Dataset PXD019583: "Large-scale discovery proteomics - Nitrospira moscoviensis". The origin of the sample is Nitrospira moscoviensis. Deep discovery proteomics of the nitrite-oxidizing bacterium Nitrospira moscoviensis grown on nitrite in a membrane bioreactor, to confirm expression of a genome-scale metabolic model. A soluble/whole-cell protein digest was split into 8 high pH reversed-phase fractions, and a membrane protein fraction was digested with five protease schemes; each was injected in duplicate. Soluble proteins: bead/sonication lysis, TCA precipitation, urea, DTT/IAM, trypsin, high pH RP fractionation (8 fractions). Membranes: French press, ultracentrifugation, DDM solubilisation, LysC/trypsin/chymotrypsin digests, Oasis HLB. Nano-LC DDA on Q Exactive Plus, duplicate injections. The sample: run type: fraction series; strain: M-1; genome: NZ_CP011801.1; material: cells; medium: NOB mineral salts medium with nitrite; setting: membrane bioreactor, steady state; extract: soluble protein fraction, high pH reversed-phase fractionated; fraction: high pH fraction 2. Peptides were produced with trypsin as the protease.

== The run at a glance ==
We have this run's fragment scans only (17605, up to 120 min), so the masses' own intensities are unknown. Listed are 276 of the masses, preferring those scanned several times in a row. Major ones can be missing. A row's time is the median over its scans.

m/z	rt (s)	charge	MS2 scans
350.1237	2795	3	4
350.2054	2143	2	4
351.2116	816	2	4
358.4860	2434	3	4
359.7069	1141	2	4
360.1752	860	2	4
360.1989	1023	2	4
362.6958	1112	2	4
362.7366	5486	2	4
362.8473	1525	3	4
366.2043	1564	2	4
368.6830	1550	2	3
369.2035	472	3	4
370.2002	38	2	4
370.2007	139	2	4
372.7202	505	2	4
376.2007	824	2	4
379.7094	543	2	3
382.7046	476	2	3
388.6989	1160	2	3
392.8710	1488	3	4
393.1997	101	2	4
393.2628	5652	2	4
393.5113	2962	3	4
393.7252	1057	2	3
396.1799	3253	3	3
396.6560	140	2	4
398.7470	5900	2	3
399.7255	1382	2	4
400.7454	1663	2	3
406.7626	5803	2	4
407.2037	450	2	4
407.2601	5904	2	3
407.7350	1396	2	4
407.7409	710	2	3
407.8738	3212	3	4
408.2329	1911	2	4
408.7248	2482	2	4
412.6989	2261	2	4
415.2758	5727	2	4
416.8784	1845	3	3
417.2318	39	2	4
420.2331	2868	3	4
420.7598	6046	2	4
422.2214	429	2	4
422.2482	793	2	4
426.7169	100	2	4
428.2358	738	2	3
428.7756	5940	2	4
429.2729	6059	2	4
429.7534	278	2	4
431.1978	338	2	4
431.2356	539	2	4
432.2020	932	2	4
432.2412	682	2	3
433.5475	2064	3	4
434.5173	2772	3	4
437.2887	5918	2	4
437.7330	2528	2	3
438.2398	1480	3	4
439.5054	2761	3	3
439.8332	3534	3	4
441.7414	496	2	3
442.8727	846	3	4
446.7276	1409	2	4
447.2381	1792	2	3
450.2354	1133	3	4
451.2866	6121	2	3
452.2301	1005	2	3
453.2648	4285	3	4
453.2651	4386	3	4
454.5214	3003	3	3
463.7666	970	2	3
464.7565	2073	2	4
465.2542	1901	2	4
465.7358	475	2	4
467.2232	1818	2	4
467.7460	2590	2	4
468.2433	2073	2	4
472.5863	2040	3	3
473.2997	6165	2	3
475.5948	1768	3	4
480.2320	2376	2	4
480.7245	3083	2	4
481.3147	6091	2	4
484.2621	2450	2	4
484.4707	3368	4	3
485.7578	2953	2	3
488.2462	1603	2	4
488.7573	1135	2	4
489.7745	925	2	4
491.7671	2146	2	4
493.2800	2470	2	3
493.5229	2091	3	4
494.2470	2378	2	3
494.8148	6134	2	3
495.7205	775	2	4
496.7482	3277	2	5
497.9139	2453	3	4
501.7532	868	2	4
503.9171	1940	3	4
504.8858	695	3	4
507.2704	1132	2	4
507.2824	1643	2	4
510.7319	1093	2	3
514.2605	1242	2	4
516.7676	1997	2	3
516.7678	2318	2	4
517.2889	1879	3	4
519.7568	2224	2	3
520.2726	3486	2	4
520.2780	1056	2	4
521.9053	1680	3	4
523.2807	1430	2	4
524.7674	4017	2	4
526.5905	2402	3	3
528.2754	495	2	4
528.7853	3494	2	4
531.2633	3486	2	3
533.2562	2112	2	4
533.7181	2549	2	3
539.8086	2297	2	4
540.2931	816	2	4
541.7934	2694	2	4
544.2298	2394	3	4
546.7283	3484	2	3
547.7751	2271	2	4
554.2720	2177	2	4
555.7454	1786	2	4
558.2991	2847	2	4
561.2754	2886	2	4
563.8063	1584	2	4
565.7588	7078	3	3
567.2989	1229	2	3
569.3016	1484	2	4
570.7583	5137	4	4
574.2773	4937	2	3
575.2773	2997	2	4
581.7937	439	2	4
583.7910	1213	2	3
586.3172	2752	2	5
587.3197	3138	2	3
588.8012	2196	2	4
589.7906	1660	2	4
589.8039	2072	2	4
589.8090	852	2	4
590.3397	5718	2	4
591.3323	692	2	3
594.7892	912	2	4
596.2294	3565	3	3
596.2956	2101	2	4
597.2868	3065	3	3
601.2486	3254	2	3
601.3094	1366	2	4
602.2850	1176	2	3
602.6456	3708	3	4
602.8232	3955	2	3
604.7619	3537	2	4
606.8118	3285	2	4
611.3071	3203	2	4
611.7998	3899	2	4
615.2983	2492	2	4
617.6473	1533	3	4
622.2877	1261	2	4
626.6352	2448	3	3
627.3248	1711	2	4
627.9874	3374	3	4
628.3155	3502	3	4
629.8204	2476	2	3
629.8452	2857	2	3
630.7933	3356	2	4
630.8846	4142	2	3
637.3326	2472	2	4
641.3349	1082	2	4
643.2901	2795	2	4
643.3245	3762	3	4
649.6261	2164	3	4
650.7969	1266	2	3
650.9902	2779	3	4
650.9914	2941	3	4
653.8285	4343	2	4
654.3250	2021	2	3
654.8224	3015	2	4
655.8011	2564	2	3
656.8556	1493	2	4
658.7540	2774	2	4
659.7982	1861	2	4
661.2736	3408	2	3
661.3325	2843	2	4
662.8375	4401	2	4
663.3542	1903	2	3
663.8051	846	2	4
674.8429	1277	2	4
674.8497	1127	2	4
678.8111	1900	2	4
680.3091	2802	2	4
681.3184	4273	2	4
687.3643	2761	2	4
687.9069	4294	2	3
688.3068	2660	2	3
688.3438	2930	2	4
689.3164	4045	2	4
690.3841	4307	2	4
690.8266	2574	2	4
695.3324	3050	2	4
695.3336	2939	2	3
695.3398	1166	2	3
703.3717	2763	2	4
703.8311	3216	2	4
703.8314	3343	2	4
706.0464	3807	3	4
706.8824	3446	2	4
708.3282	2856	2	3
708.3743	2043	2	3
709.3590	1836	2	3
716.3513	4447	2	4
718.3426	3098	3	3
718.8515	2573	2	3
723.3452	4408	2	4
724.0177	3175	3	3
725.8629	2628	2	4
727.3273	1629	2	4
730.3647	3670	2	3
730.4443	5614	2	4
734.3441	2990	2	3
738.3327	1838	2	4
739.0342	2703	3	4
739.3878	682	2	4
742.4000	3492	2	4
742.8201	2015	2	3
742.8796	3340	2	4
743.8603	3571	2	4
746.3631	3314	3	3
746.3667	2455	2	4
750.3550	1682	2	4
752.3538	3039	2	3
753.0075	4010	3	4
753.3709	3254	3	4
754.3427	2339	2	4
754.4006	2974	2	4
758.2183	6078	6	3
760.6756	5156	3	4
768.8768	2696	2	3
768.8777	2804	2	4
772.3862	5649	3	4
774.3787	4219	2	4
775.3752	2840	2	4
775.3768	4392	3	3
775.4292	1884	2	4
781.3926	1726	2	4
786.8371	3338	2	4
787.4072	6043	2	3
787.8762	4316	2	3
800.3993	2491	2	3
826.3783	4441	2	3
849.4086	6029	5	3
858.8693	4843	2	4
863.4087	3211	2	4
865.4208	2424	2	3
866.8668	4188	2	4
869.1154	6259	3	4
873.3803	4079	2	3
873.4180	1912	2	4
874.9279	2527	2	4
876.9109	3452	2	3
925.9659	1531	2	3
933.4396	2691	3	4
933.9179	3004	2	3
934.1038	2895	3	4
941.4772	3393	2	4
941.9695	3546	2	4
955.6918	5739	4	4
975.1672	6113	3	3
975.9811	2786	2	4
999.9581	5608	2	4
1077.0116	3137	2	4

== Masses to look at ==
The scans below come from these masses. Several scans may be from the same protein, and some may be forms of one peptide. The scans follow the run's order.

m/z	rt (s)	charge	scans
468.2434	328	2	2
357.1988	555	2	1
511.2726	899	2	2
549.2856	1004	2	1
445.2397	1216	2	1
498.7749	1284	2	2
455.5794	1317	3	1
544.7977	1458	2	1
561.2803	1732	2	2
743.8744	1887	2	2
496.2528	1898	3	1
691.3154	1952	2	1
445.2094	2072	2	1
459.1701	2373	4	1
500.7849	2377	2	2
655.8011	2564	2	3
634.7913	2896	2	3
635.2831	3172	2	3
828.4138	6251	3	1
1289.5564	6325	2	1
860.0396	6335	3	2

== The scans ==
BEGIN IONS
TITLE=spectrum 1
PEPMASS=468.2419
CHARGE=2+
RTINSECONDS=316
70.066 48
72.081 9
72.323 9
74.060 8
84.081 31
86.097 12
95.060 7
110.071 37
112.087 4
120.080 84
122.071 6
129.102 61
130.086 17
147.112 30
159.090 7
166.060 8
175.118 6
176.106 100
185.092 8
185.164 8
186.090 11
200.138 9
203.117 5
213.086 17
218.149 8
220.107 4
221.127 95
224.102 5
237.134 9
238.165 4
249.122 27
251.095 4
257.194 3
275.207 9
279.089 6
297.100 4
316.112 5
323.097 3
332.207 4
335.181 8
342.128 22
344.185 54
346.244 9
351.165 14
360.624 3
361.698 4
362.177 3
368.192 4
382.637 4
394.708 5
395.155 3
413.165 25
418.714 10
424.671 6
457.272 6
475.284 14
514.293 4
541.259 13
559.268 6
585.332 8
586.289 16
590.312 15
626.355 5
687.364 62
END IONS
Ranking:
1. FTPDEAKK (99%)
Ions assigned:
ion	m/z
y1+	147.11
y2+	275.21
y3+	346.24
y4+	475.28
y5+	590.31
y6+	687.36
y6++	344.19
y7++	394.71
b2+	249.12
y1-H2O+	129.10
y1-NH3+	130.09
y2-H2O+	257.19
y4-H2O+	457.27
y6-H2O++	335.18
a2+	221.13
internal PD-CO	185.09
internal AK	200.14
internal PD	213.09
internal DEA	316.11
internal PDE	342.13
internal PDEA	413.17
internal PDEAK	541.26
Imm-P	70.07
Imm-T	74.06
Imm-K-NH3	84.08
Imm-F	120.08

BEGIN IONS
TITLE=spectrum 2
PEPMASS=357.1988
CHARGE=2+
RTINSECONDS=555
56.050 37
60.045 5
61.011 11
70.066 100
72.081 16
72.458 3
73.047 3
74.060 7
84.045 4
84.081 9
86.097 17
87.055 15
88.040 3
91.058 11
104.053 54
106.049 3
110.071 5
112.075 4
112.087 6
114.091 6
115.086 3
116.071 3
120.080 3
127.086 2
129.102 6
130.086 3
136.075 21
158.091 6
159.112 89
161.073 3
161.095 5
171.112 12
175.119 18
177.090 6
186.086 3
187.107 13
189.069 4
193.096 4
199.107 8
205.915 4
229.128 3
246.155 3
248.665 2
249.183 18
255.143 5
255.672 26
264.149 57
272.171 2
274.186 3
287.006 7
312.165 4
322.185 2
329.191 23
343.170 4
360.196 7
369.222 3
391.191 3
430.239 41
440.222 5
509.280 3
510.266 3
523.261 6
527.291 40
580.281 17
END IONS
Ranking:
1. SVPTGPR (99%)
Ions assigned:
ion	m/z
y1+	175.12
y2+	272.17
y3+	329.19
y4+	430.24
y5+	527.29
y5++	264.15
b2+	187.11
y1-NH3+	158.09
y2-NH3+	255.14
y3-NH3+	312.17
y5-H2O+	509.28
y5-NH3+	510.27
a1+	60.05
a2+	159.11
internal PT-CO	171.11
internal PT	199.11
Imm-P	70.07
Imm-V	72.08
Imm-T	74.06
Imm-R-NH3	112.09

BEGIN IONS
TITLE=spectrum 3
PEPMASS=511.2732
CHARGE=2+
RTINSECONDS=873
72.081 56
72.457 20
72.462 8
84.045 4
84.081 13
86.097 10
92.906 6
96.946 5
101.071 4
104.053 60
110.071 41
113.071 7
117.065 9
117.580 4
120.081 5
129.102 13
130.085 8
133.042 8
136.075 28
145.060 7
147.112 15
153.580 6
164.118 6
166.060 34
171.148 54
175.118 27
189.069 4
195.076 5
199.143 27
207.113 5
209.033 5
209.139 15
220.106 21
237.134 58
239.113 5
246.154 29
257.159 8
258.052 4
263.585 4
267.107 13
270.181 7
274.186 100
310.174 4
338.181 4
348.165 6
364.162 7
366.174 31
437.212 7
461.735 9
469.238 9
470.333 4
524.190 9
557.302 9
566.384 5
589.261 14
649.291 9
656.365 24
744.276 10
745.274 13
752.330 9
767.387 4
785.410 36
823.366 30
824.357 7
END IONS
Ranking:
1. VHEVAPDVR (99%)
Ions assigned:
ion	m/z
y1+	175.12
y2+	274.19
y5+	557.30
y6+	656.37
y7+	785.41
y8++	461.74
b2+	237.13
b3+	366.17
y2-NH3+	257.16
y4-NH3+	469.24
b3-H2O+	348.17
a2+	209.14
a3+	338.18
internal HE-CO	239.11
internal HE	267.11
internal HEVA	437.21
Imm-V	72.08
Imm-E-H2O	84.05
Imm-H	110.07

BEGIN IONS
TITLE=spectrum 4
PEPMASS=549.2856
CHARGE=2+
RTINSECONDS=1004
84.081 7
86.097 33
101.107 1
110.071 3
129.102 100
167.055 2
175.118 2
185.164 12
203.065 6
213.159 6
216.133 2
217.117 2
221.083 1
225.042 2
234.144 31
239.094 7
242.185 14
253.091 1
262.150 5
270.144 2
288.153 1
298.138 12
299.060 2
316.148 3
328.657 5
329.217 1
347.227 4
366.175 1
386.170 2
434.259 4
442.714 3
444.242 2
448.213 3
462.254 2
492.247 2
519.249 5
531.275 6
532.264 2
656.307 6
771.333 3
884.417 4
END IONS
Ranking:
1. IVLDHAGESR picked at isotope +1 (90%)
Ions assigned:
ion	m/z
y1+	175.12
y2+	262.15
y4+	448.21
y5+	519.25
y6+	656.31
y6++	328.66
y7+	771.33
y7++	386.17
y8+	884.42
y8++	442.71
y9++	492.25
b2+	213.16
a2+	185.16
internal LDH	366.18
Imm-L/I	86.10
Imm-H	110.07

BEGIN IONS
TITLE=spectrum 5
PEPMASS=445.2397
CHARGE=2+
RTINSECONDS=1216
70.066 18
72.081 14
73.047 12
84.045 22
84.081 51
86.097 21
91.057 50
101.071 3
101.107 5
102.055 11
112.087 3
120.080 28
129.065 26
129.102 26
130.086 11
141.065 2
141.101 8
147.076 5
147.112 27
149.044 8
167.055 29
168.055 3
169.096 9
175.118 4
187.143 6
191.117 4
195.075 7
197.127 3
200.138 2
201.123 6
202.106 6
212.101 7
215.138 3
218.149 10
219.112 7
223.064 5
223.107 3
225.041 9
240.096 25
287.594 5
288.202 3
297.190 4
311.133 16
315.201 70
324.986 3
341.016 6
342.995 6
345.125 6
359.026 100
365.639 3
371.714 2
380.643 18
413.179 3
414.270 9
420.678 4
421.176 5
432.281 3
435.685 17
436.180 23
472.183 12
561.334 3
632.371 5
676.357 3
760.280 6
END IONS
Ranking:
1. EQAFVPAK (99%)
Ions assigned:
ion	m/z
y1+	147.11
y2+	218.15
y3+	315.20
y4+	414.27
y5+	561.33
y6+	632.37
y1-H2O+	129.10
y1-NH3+	130.09
y2-H2O+	200.14
y2-NH3+	201.12
y3-H2O+	297.19
b2-H2O+	240.10
b3-H2O+	311.13
a1+	102.06
Imm-P	70.07
Imm-V	72.08
Imm-E-H2O	84.05
Imm-K-NH3	84.08
Imm-Q	101.07
Imm-K	101.11
Imm-F	120.08

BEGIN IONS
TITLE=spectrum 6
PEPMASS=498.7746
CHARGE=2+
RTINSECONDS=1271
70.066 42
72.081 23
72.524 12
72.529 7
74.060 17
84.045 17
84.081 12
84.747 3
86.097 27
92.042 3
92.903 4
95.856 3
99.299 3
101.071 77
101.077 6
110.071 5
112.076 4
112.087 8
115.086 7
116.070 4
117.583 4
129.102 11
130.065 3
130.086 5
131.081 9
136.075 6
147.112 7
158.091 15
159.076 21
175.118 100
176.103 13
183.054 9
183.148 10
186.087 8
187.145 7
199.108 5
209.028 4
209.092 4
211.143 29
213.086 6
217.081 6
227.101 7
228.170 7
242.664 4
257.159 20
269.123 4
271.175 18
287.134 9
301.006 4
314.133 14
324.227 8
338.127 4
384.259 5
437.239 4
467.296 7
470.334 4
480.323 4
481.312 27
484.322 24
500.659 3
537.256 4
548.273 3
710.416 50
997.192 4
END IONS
Ranking:
1. TGQPEPLVR (90%)
Ions assigned:
ion	m/z
y1+	175.12
y4+	484.32
y4++	242.66
y6+	710.42
b2+	159.08
b3+	287.13
y1-NH3+	158.09
y2-NH3+	257.16
y4-NH3+	467.30
b3-H2O+	269.12
a1+	74.06
a2+	131.08
internal PL-CO	183.15
internal GQ	186.09
internal PE-CO	199.11
internal PE-H2O	209.09
internal PL	211.14
internal PE	227.10
internal PEPL	437.24
Imm-P	70.07
Imm-V	72.08
Imm-E-H2O	84.05
Imm-L/I	86.10
Imm-Q	101.07
Imm-R-NH3	112.09

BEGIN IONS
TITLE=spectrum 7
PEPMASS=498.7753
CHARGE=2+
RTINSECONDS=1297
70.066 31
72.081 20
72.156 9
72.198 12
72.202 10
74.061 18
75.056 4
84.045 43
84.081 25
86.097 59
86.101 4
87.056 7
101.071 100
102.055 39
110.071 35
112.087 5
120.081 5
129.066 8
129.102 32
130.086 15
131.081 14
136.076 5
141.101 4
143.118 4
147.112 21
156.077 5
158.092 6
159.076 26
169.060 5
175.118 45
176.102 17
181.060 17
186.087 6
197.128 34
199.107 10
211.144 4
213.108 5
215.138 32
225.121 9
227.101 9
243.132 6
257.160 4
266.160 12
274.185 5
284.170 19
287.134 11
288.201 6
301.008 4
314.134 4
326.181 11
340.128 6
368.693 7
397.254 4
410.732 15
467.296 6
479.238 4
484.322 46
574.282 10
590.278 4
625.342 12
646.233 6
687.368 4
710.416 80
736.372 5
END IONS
The same precursor as scan 6 and at about the same time. Shared peaks include that scan's b2+, b3+, y1+, y4+ and y6+.
Ranking:
1. TGQPEPLVR (99%)
Ions assigned:
ion	m/z
y1+	175.12
y2+	274.19
y4+	484.32
y6+	710.42
b2+	159.08
b3+	287.13
y1-NH3+	158.09
y2-NH3+	257.16
y4-NH3+	467.30
y7-H2O++	410.73
a1+	74.06
a2+	131.08
Imm-P	70.07
Imm-V	72.08
Imm-E-H2O	84.05
Imm-L/I	86.10
Imm-Q	101.07
Imm-E	102.06
Imm-R-NH3	112.09

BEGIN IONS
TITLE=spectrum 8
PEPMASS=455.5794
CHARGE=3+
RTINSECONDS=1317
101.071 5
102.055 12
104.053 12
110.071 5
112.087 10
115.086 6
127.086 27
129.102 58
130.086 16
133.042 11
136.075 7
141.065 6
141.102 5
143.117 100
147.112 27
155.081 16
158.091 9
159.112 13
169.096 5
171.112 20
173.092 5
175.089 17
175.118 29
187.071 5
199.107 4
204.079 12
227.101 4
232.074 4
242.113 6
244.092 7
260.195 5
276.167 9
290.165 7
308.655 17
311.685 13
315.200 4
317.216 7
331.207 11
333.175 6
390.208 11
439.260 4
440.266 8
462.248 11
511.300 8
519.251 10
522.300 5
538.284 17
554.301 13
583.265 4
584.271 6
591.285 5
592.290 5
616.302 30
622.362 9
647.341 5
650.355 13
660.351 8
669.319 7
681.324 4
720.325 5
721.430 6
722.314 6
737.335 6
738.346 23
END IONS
Ranking:
1. APDRPIVPESQR (99%)
Ions assigned:
ion	m/z
y1+	175.12
y3+	390.21
y4+	519.25
y5+	616.30
y5++	308.66
y11++	647.34
b2+	169.10
b6+	650.36
y1-NH3+	158.09
a2+	141.10
a6+	622.36
Imm-Q	101.07
Imm-E	102.06
Imm-R-NH3	112.09

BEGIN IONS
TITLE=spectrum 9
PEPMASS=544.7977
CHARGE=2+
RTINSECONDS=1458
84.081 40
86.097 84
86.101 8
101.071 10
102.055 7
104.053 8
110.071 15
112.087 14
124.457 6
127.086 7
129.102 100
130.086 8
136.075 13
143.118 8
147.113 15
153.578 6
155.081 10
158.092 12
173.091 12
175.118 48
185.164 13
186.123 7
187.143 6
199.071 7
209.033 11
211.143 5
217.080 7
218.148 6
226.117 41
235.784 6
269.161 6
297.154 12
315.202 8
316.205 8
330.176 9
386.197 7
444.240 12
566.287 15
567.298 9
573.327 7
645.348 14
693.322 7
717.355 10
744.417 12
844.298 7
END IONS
Ranking:
1. TDKVLEIDR (75%)
2. none of these (25%)
Ions assigned:
ion	m/z
y1+	175.12
y5+	645.35
y6+	744.42
b2+	217.08
b4+	444.24
y1-NH3+	158.09
y3-NH3+	386.20
b2-H2O+	199.07
Imm-K-NH3	84.08
Imm-L/I	86.10
Imm-E	102.06
Imm-R-NH3	112.09

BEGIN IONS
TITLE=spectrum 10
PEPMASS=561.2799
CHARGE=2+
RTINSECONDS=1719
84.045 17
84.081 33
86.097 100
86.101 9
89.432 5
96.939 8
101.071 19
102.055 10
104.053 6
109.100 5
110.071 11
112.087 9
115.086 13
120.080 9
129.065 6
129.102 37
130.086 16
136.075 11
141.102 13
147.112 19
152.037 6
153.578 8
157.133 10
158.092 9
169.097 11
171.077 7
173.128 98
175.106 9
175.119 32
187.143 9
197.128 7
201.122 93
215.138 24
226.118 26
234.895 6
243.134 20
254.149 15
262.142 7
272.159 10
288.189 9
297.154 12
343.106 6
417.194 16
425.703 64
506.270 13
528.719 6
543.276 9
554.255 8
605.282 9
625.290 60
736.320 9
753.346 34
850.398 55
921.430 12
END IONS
Ranking:
1. SLAPQAESYR (99%)
Ions assigned:
ion	m/z
y1+	175.12
y4+	554.26
y5+	625.29
y6+	753.35
y7+	850.40
y7++	425.70
y8+	921.43
b2+	201.12
b3+	272.16
y1-NH3+	158.09
y6-NH3+	736.32
y7-NH3++	417.19
b3-H2O+	254.15
a2+	173.13
internal AP-CO	141.10
internal AP	169.10
internal PQ	226.12
internal APQ	297.15
Imm-E-H2O	84.05
Imm-L/I	86.10
Imm-Q	101.07
Imm-E	102.06
Imm-R-NH3	112.09
Imm-Y	136.08

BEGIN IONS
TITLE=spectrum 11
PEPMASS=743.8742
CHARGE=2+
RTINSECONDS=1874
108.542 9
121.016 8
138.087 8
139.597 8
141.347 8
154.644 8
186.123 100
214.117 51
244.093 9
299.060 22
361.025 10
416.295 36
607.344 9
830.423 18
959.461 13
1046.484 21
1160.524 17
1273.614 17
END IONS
Ranking:
1. NVLNSESPDDIRK (90%)
Ions assigned:
ion	m/z
y3+	416.30
y7+	830.42
y8+	959.46
y9+	1046.48
y10+	1160.52
y11+	1273.61
b2+	214.12
a2+	186.12

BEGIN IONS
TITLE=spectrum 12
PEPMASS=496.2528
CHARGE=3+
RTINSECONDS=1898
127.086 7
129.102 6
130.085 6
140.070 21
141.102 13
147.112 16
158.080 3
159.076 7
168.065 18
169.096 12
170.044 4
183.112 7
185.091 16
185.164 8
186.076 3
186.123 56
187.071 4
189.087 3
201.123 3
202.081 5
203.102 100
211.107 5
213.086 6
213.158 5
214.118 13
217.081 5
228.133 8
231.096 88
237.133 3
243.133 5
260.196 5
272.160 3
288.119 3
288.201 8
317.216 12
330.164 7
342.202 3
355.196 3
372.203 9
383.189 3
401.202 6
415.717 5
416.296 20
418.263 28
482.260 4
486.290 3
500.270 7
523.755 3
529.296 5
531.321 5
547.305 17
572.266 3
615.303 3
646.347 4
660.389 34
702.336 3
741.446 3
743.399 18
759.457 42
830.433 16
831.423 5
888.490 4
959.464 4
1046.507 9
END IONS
Same neutral mass as scan 11, in a different charge state and at about the same time. Recurring here: scan 11's b2+, y3+, y7+, y8+ and y9+.
Ranking:
1. NVLNSESPDDIRK (99%)
Ions assigned:
ion	m/z
y1+	147.11
y3+	416.30
y4+	531.32
y5+	646.35
y6+	743.40
y6++	372.20
y7+	830.43
y7++	415.72
y8+	959.46
y9+	1046.51
y9++	523.76
b2+	214.12
y1-H2O+	129.10
y1-NH3+	130.09
y10-NH3++	572.27
a2+	186.12
Likely also present: TEVLETGIK, 2+, precursor 495.28. Ions: b2+ 231.10, y2+ 260.20, y3+ 317.22, b3+ 330.16, y4+ 418.26, y5+ 547.31, y6+ 660.39, y7+ 759.46

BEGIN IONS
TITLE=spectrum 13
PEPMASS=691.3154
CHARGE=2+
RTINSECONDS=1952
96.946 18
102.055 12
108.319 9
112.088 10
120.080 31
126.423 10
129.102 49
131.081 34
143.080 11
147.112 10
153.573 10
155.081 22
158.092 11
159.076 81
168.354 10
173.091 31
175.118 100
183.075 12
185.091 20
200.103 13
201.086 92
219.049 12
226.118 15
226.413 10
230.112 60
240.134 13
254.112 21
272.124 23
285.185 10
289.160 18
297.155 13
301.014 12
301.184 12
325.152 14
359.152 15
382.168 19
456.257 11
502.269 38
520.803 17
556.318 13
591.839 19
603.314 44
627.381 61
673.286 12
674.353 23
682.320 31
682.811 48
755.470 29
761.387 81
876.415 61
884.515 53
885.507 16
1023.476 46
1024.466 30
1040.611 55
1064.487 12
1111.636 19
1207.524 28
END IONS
Ranking:
1. SAAEFDSATGGVNR (99%)
Ions assigned:
ion	m/z
y1+	175.12
y2+	289.16
y5+	502.27
y6+	603.31
y7+	674.35
y8+	761.39
y9+	876.42
y10+	1023.48
b2+	159.08
b3+	230.11
b4+	359.15
b13+	1207.52
y1-NH3+	158.09
a2+	131.08
p-H2O++	682.32
p-NH3++	682.81
internal AA	143.08
internal AT-H2O	155.08
internal AT	173.09
internal AE-H2O	183.08
internal AE	201.09
internal AAE-H2O	254.11
internal AAE	272.12
Imm-E	102.06
Imm-R-NH3	112.09
Imm-F	120.08

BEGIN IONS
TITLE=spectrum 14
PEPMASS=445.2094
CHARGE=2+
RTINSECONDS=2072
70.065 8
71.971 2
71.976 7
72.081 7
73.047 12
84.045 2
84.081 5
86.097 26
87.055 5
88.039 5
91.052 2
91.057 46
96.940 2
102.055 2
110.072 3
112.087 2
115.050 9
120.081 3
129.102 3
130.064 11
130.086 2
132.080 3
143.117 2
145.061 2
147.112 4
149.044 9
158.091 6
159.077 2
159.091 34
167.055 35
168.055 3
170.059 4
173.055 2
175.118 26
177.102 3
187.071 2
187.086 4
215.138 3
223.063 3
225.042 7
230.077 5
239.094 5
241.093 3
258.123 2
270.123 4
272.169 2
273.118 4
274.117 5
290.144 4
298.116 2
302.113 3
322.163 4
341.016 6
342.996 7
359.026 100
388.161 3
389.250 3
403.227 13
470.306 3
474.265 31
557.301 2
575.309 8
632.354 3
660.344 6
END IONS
Ranking:
1. GGDWALDR (99%)
Ions assigned:
ion	m/z
y1+	175.12
y2+	290.14
y3+	403.23
y4+	474.27
y5+	660.34
b2+	115.05
b3+	230.08
y1-NH3+	158.09
y2-NH3+	273.12
y5-NH3++	322.16
a2+	87.06
Imm-L/I	86.10
Imm-D	88.04
Imm-R-NH3	112.09
Imm-W	159.09

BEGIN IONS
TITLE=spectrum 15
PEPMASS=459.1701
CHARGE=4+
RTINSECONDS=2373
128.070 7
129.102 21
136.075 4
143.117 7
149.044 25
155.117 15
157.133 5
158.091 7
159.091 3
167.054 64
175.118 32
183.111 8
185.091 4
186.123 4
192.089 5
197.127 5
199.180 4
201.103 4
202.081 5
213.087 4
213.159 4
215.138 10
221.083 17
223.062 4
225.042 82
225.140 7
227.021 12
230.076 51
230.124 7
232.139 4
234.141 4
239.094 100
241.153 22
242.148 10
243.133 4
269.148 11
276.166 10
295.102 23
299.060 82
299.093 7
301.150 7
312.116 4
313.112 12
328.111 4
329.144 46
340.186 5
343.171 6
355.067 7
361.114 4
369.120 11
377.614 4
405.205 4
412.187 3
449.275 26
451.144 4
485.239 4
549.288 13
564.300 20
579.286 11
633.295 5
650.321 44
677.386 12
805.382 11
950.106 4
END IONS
Ranking: unassigned

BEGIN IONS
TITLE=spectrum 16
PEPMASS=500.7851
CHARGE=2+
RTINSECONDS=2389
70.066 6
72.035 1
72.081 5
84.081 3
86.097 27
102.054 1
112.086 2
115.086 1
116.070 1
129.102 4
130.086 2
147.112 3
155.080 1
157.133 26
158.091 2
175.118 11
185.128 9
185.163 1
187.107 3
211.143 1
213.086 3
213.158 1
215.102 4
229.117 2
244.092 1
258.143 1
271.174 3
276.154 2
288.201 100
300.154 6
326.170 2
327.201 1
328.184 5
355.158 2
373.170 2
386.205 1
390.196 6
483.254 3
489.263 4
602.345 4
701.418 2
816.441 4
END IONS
Ranking:
1. ALDVLVNEK (99%)
Ions assigned:
ion	m/z
y1+	147.11
y2+	276.15
y3+	390.20
y4+	489.26
y5+	602.35
y6+	701.42
y7+	816.44
b2+	185.13
b3+	300.15
y1-H2O+	129.10
y1-NH3+	130.09
y2-H2O+	258.14
y3-NH3+	373.17
a2+	157.13
internal LVN	327.20
internal LDV	328.18
Imm-V	72.08
Imm-K-NH3	84.08
Imm-L/I	86.10
Imm-E	102.05

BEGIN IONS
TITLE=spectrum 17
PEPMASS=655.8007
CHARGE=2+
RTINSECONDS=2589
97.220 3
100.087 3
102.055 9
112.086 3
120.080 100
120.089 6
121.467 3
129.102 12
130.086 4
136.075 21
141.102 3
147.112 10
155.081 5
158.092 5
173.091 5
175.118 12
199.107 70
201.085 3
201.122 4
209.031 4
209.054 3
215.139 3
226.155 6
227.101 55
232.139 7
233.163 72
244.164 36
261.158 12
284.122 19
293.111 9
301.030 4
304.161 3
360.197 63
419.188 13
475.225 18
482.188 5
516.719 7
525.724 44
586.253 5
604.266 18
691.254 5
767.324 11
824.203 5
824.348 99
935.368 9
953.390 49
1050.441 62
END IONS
Ranking:
1. FLPEGYEDQGR (99%)
Ions assigned:
ion	m/z
y1+	175.12
y2+	232.14
y3+	360.20
y4+	475.23
y5+	604.27
y6+	767.32
y7+	824.35
y8+	953.39
y9+	1050.44
y9++	525.72
b2+	261.16
y1-NH3+	158.09
y5-H2O+	586.25
y9-H2O++	516.72
a2+	233.16
internal PE-CO	199.11
internal PE	227.10
internal PEG	284.12
internal YE	293.11
internal PEGYED	691.25
Imm-E	102.06
Imm-R-NH3	112.09
Imm-F	120.08
Imm-Y	136.08

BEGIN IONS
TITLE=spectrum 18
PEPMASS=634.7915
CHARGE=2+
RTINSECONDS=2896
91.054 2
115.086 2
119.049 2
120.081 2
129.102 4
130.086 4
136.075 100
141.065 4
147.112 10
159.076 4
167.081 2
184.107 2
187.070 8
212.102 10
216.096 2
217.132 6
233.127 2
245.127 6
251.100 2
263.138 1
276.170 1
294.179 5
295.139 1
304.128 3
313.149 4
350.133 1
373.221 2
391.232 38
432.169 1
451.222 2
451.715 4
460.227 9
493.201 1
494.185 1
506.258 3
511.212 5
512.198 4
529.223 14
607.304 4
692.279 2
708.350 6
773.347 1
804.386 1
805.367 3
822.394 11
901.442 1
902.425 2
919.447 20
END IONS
Ranking:
1. ADYPNTTDPFK (99%)
Ions assigned:
ion	m/z
y1+	147.11
y2+	294.18
y3+	391.23
y4+	506.26
y5+	607.30
y6+	708.35
y7+	822.39
y8+	919.45
y8++	460.23
b2+	187.07
b3+	350.13
y1-H2O+	129.10
y1-NH3+	130.09
y2-H2O+	276.17
y3-H2O+	373.22
y7-H2O+	804.39
y7-NH3+	805.37
y8-H2O+	901.44
y8-NH3+	902.43
y8-H2O++	451.22
y8-NH3++	451.72
a2+	159.08
internal PN-CO	184.11
internal PN	212.10
internal NT	216.10
internal PF-CO	217.13
internal PF	245.13
internal PNT-H2O	295.14
internal PNT	313.15
internal NTTD	432.17
internal PNTTD	529.22
Imm-F	120.08
Imm-Y	136.08

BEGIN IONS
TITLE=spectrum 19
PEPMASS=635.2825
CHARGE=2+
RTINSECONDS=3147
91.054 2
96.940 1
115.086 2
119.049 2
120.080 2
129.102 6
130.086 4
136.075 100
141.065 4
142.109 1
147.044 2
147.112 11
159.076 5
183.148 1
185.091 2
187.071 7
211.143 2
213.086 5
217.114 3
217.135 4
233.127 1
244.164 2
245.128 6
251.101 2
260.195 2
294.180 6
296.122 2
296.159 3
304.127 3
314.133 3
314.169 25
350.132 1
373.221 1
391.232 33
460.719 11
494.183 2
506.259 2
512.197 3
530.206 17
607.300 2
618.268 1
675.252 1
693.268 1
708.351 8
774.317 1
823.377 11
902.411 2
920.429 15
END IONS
Relative to scan 18, the neutral mass is about 0.98 Da heavier. The peaks in common include scan 18's b2+, b3+, y1+, y2+, y3+, y4+, y5+ and y6+. Moved by the same mass, divided by the ion's charge: scan 18's y7+ to 823.38, y8+ to 920.43, y8++ to 460.72.
Ranking:
1. ADYPN[Deamidated]TTDPFK (99%)
Ions assigned:
ion	m/z
y1+	147.11
y2+	294.18
y3+	391.23
y4+	506.26
y5+	607.30
y6+	708.35
y7+	823.38
y8+	920.43
y8++	460.72
b2+	187.07
b3+	350.13
y1-H2O+	129.10
y1-NH3+	130.09
y3-H2O+	373.22
a2+	159.08
internal PN[Deamidated]-CO	185.09
internal PN[Deamidated]	213.09
internal PF	245.13
internal PN[Deamidated]T-H2O	296.12
internal PN[Deamidated]T	314.13
internal PN[Deamidated]TTD	530.21
Imm-F	120.08
Imm-Y	136.08

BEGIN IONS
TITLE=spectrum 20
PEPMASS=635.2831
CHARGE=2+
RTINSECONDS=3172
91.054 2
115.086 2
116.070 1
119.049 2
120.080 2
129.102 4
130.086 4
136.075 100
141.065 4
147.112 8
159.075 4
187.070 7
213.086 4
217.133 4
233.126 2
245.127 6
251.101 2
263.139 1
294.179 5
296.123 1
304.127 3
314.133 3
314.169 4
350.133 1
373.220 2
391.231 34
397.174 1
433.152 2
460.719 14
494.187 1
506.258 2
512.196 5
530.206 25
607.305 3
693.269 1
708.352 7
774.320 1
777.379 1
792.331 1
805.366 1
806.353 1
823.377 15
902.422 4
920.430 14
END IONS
The same precursor as scan 19 and at about the same time. Shared peaks include scan 19's y2+, y3+, y4+, y5+, y6+, y7+, y8+ and y8++.
Ranking:
1. ADYPN[Deamidated]TTDPFK (99%)
Ions assigned:
ion	m/z
y1+	147.11
y2+	294.18
y3+	391.23
y4+	506.26
y5+	607.31
y6+	708.35
y7+	823.38
y8+	920.43
y8++	460.72
b2+	187.07
b3+	350.13
y1-H2O+	129.10
y1-NH3+	130.09
y3-H2O+	373.22
y7-H2O+	805.37
y7-NH3+	806.35
y8-H2O+	902.42
a2+	159.08
internal PN[Deamidated]	213.09
internal PF-CO	217.13
internal PF	245.13
internal PN[Deamidated]T-H2O	296.12
internal PN[Deamidated]T	314.13
internal N[Deamidated]TTD	433.15
internal PN[Deamidated]TTD	530.21
Imm-F	120.08
Imm-Y	136.08

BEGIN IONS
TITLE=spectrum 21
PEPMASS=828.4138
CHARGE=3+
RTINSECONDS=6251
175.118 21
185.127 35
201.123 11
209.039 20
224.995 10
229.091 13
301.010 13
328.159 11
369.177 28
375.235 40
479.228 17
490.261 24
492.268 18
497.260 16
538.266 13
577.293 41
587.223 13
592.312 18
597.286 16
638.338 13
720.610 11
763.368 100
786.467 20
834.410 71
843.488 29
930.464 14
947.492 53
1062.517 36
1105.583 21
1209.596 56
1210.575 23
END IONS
Ranking:
1. IAMYLQQVNNVFDLAWSDTVR (99%)
Ions assigned:
ion	m/z
y1+	175.12
y3+	375.24
y4+	490.26
y5+	577.29
y6+	763.37
y7+	834.41
y9+	1062.52
y10+	1209.60
b2+	185.13
b4+	479.23
b5+	592.31
b8+	947.49
b8-NH3+	930.46
internal TV	201.12
internal NN	229.09
internal VNN	328.16

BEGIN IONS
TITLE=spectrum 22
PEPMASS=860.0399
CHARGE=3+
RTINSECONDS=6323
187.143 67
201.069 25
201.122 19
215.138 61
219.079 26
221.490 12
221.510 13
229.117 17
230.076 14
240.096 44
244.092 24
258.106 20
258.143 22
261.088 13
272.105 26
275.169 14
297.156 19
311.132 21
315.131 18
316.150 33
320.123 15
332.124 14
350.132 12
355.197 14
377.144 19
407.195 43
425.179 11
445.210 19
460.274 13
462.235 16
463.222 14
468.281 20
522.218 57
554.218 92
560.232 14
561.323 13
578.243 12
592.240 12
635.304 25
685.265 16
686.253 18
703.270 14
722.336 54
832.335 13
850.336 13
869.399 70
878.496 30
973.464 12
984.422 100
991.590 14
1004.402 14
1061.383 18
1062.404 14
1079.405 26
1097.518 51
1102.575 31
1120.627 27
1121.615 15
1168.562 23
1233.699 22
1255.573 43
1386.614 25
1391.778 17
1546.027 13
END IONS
Ranking:
1. EQANEMFGDGIMSAIDFSLDMEK (99%)
Ions assigned:
ion	m/z
y3+	407.20
y4+	522.22
y5+	635.30
y6+	722.34
y7+	869.40
y8+	984.42
y9+	1097.52
y10+	1168.56
y11+	1255.57
y12+	1386.61
b2+	258.11
b6+	703.27
b7+	850.34
b10+	1079.41
y2-H2O+	258.14
b2-H2O+	240.10
b3-H2O+	311.13
b4-H2O+	425.18
b5-H2O+	554.22
b6-H2O+	685.27
b6-NH3+	686.25
b7-H2O+	832.34
b10-H2O+	1061.38
b10-NH3+	1062.40
internal MS-H2O	201.07
internal SL	201.12
internal MS	219.08
internal ID	229.12
internal GDG	230.08
internal NE	244.09
internal EM	261.09
internal ANE	315.13
internal SLD	316.15
internal FGD	320.12
internal DFS-H2O	332.12
internal DFS	350.13
internal FGDG	377.14

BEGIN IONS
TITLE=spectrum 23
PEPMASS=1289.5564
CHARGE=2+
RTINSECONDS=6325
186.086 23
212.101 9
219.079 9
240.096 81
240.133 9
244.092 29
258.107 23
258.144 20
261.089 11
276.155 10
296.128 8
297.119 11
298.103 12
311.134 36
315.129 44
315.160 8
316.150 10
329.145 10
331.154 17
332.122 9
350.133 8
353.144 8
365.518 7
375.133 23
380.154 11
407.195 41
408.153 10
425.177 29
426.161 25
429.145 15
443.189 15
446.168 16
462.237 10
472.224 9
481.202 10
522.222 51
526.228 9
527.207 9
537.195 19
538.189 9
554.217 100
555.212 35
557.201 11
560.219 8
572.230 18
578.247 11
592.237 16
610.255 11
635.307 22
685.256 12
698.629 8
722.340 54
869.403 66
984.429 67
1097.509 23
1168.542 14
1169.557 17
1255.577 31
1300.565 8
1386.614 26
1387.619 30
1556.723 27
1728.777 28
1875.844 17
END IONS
Same neutral mass as scan 22, at another charge and at about the same time. Recurring here: scan 22's y5+, y6+, y7+, y8+, y9+, y10+, y11+ and y12+.
Ranking:
1. EQANEMFGDGIMSAIDFSLDMEK (99%)
Ions assigned:
ion	m/z
y2+	276.16
y3+	407.20
y4+	522.22
y5+	635.31
y6+	722.34
y7+	869.40
y8+	984.43
y9+	1097.51
y10+	1168.54
y11+	1255.58
y12+	1386.61
y14+	1556.72
y16+	1728.78
y17+	1875.84
b2+	258.11
b3+	329.15
b4+	443.19
b5+	572.23
y2-H2O+	258.14
b2-H2O+	240.10
b3-H2O+	311.13
b4-H2O+	425.18
b4-NH3+	426.16
b5-H2O+	554.22
b5-NH3+	555.21
b6-H2O+	685.26
internal AN	186.09
internal MS	219.08
internal NE	244.09
internal EM	261.09
internal ANE-H2O	297.12
internal ANE	315.13
internal SLD	316.15
internal DFS-H2O	332.12
internal DFS	350.13
internal NEM	375.13
internal ANEM	446.17
y12+ isotope	1387.62

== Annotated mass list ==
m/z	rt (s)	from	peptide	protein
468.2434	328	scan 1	FTPDEAKK	cynS
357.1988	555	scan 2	SVPTGPR	hemC
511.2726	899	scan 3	VHEVAPDVR	hemC
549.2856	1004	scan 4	IVLDHAGESR picked at isotope +1	Multidrug efflux system protein (A0A0K2G680)
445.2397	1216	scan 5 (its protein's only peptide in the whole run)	EQAFVPAK	Uncharacterized protein (A0A0K2GKQ2) (rests on one peptide)
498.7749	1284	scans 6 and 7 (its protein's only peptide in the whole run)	TGQPEPLVR	Uncharacterized protein (A0A0K2GGN5) (rests on one peptide)
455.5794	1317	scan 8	APDRPIVPESQR	rfaEb
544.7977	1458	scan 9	TDKVLEIDR (uncertain)	Putative Proteasome, beta subunit (A0A0K2G8F0), if the peptide is right
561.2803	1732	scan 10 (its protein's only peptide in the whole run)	SLAPQAESYR	SxtJ (A0A0K2G748) (rests on one peptide)
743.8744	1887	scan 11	NVLNSESPDDIRK	Uncharacterized protein (A0A0K2G791)
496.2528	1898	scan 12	NVLNSESPDDIRK	Uncharacterized protein (A0A0K2G791)
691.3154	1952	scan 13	SAAEFDSATGGVNR	Putative Proteasome, beta subunit (A0A0K2G8F0)
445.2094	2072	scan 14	GGDWALDR	rfaEb
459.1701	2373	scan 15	unlabelled	-
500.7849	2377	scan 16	ALDVLVNEK	Uncharacterized protein (A0A0K2G791)
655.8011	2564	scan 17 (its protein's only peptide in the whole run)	FLPEGYEDQGR	YokE-like PH domain-containing protein (A0A0K2G9U2) (rests on one peptide)
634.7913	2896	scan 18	ADYPNTTDPFK	cynS
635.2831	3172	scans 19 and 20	ADYPN[Deamidated]TTDPFK	cynS
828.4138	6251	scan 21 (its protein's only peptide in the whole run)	IAMYLQQVNNVFDLAWSDTVR	glyQ (rests on one peptide)
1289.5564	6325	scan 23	EQANEMFGDGIMSAIDFSLDMEK	cynS
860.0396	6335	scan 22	EQANEMFGDGIMSAIDFSLDMEK	cynS

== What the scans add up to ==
- Scans 1, 18, 19, 20, 22 and 23: 3 peptides of Cyanate hydratase (cynS, A0A0K2GAS4). These scans cover residues 45-52, 74-84 and 100-122 of its 146 residues.
- Scans 2 and 3: 2 peptides of Porphobilinogen deaminase (hemC, A0A0K2GB73). These scans cover residues 2-8 and 32-40 of its 315 residues.
- Scans 8 and 14: 2 peptides of D-glycero-beta-D-manno-heptose 1-phosphate adenylyltransferase (rfaEb, A0A0K2GK64). These scans cover residues 69-80 and 116-123 of its 160 residues.
- Scans 11, 12 and 16: 2 peptides of Uncharacterized protein (NITMOv2_0369, A0A0K2G791). These scans cover residues 60-68 and 122-134 of its 175 residues.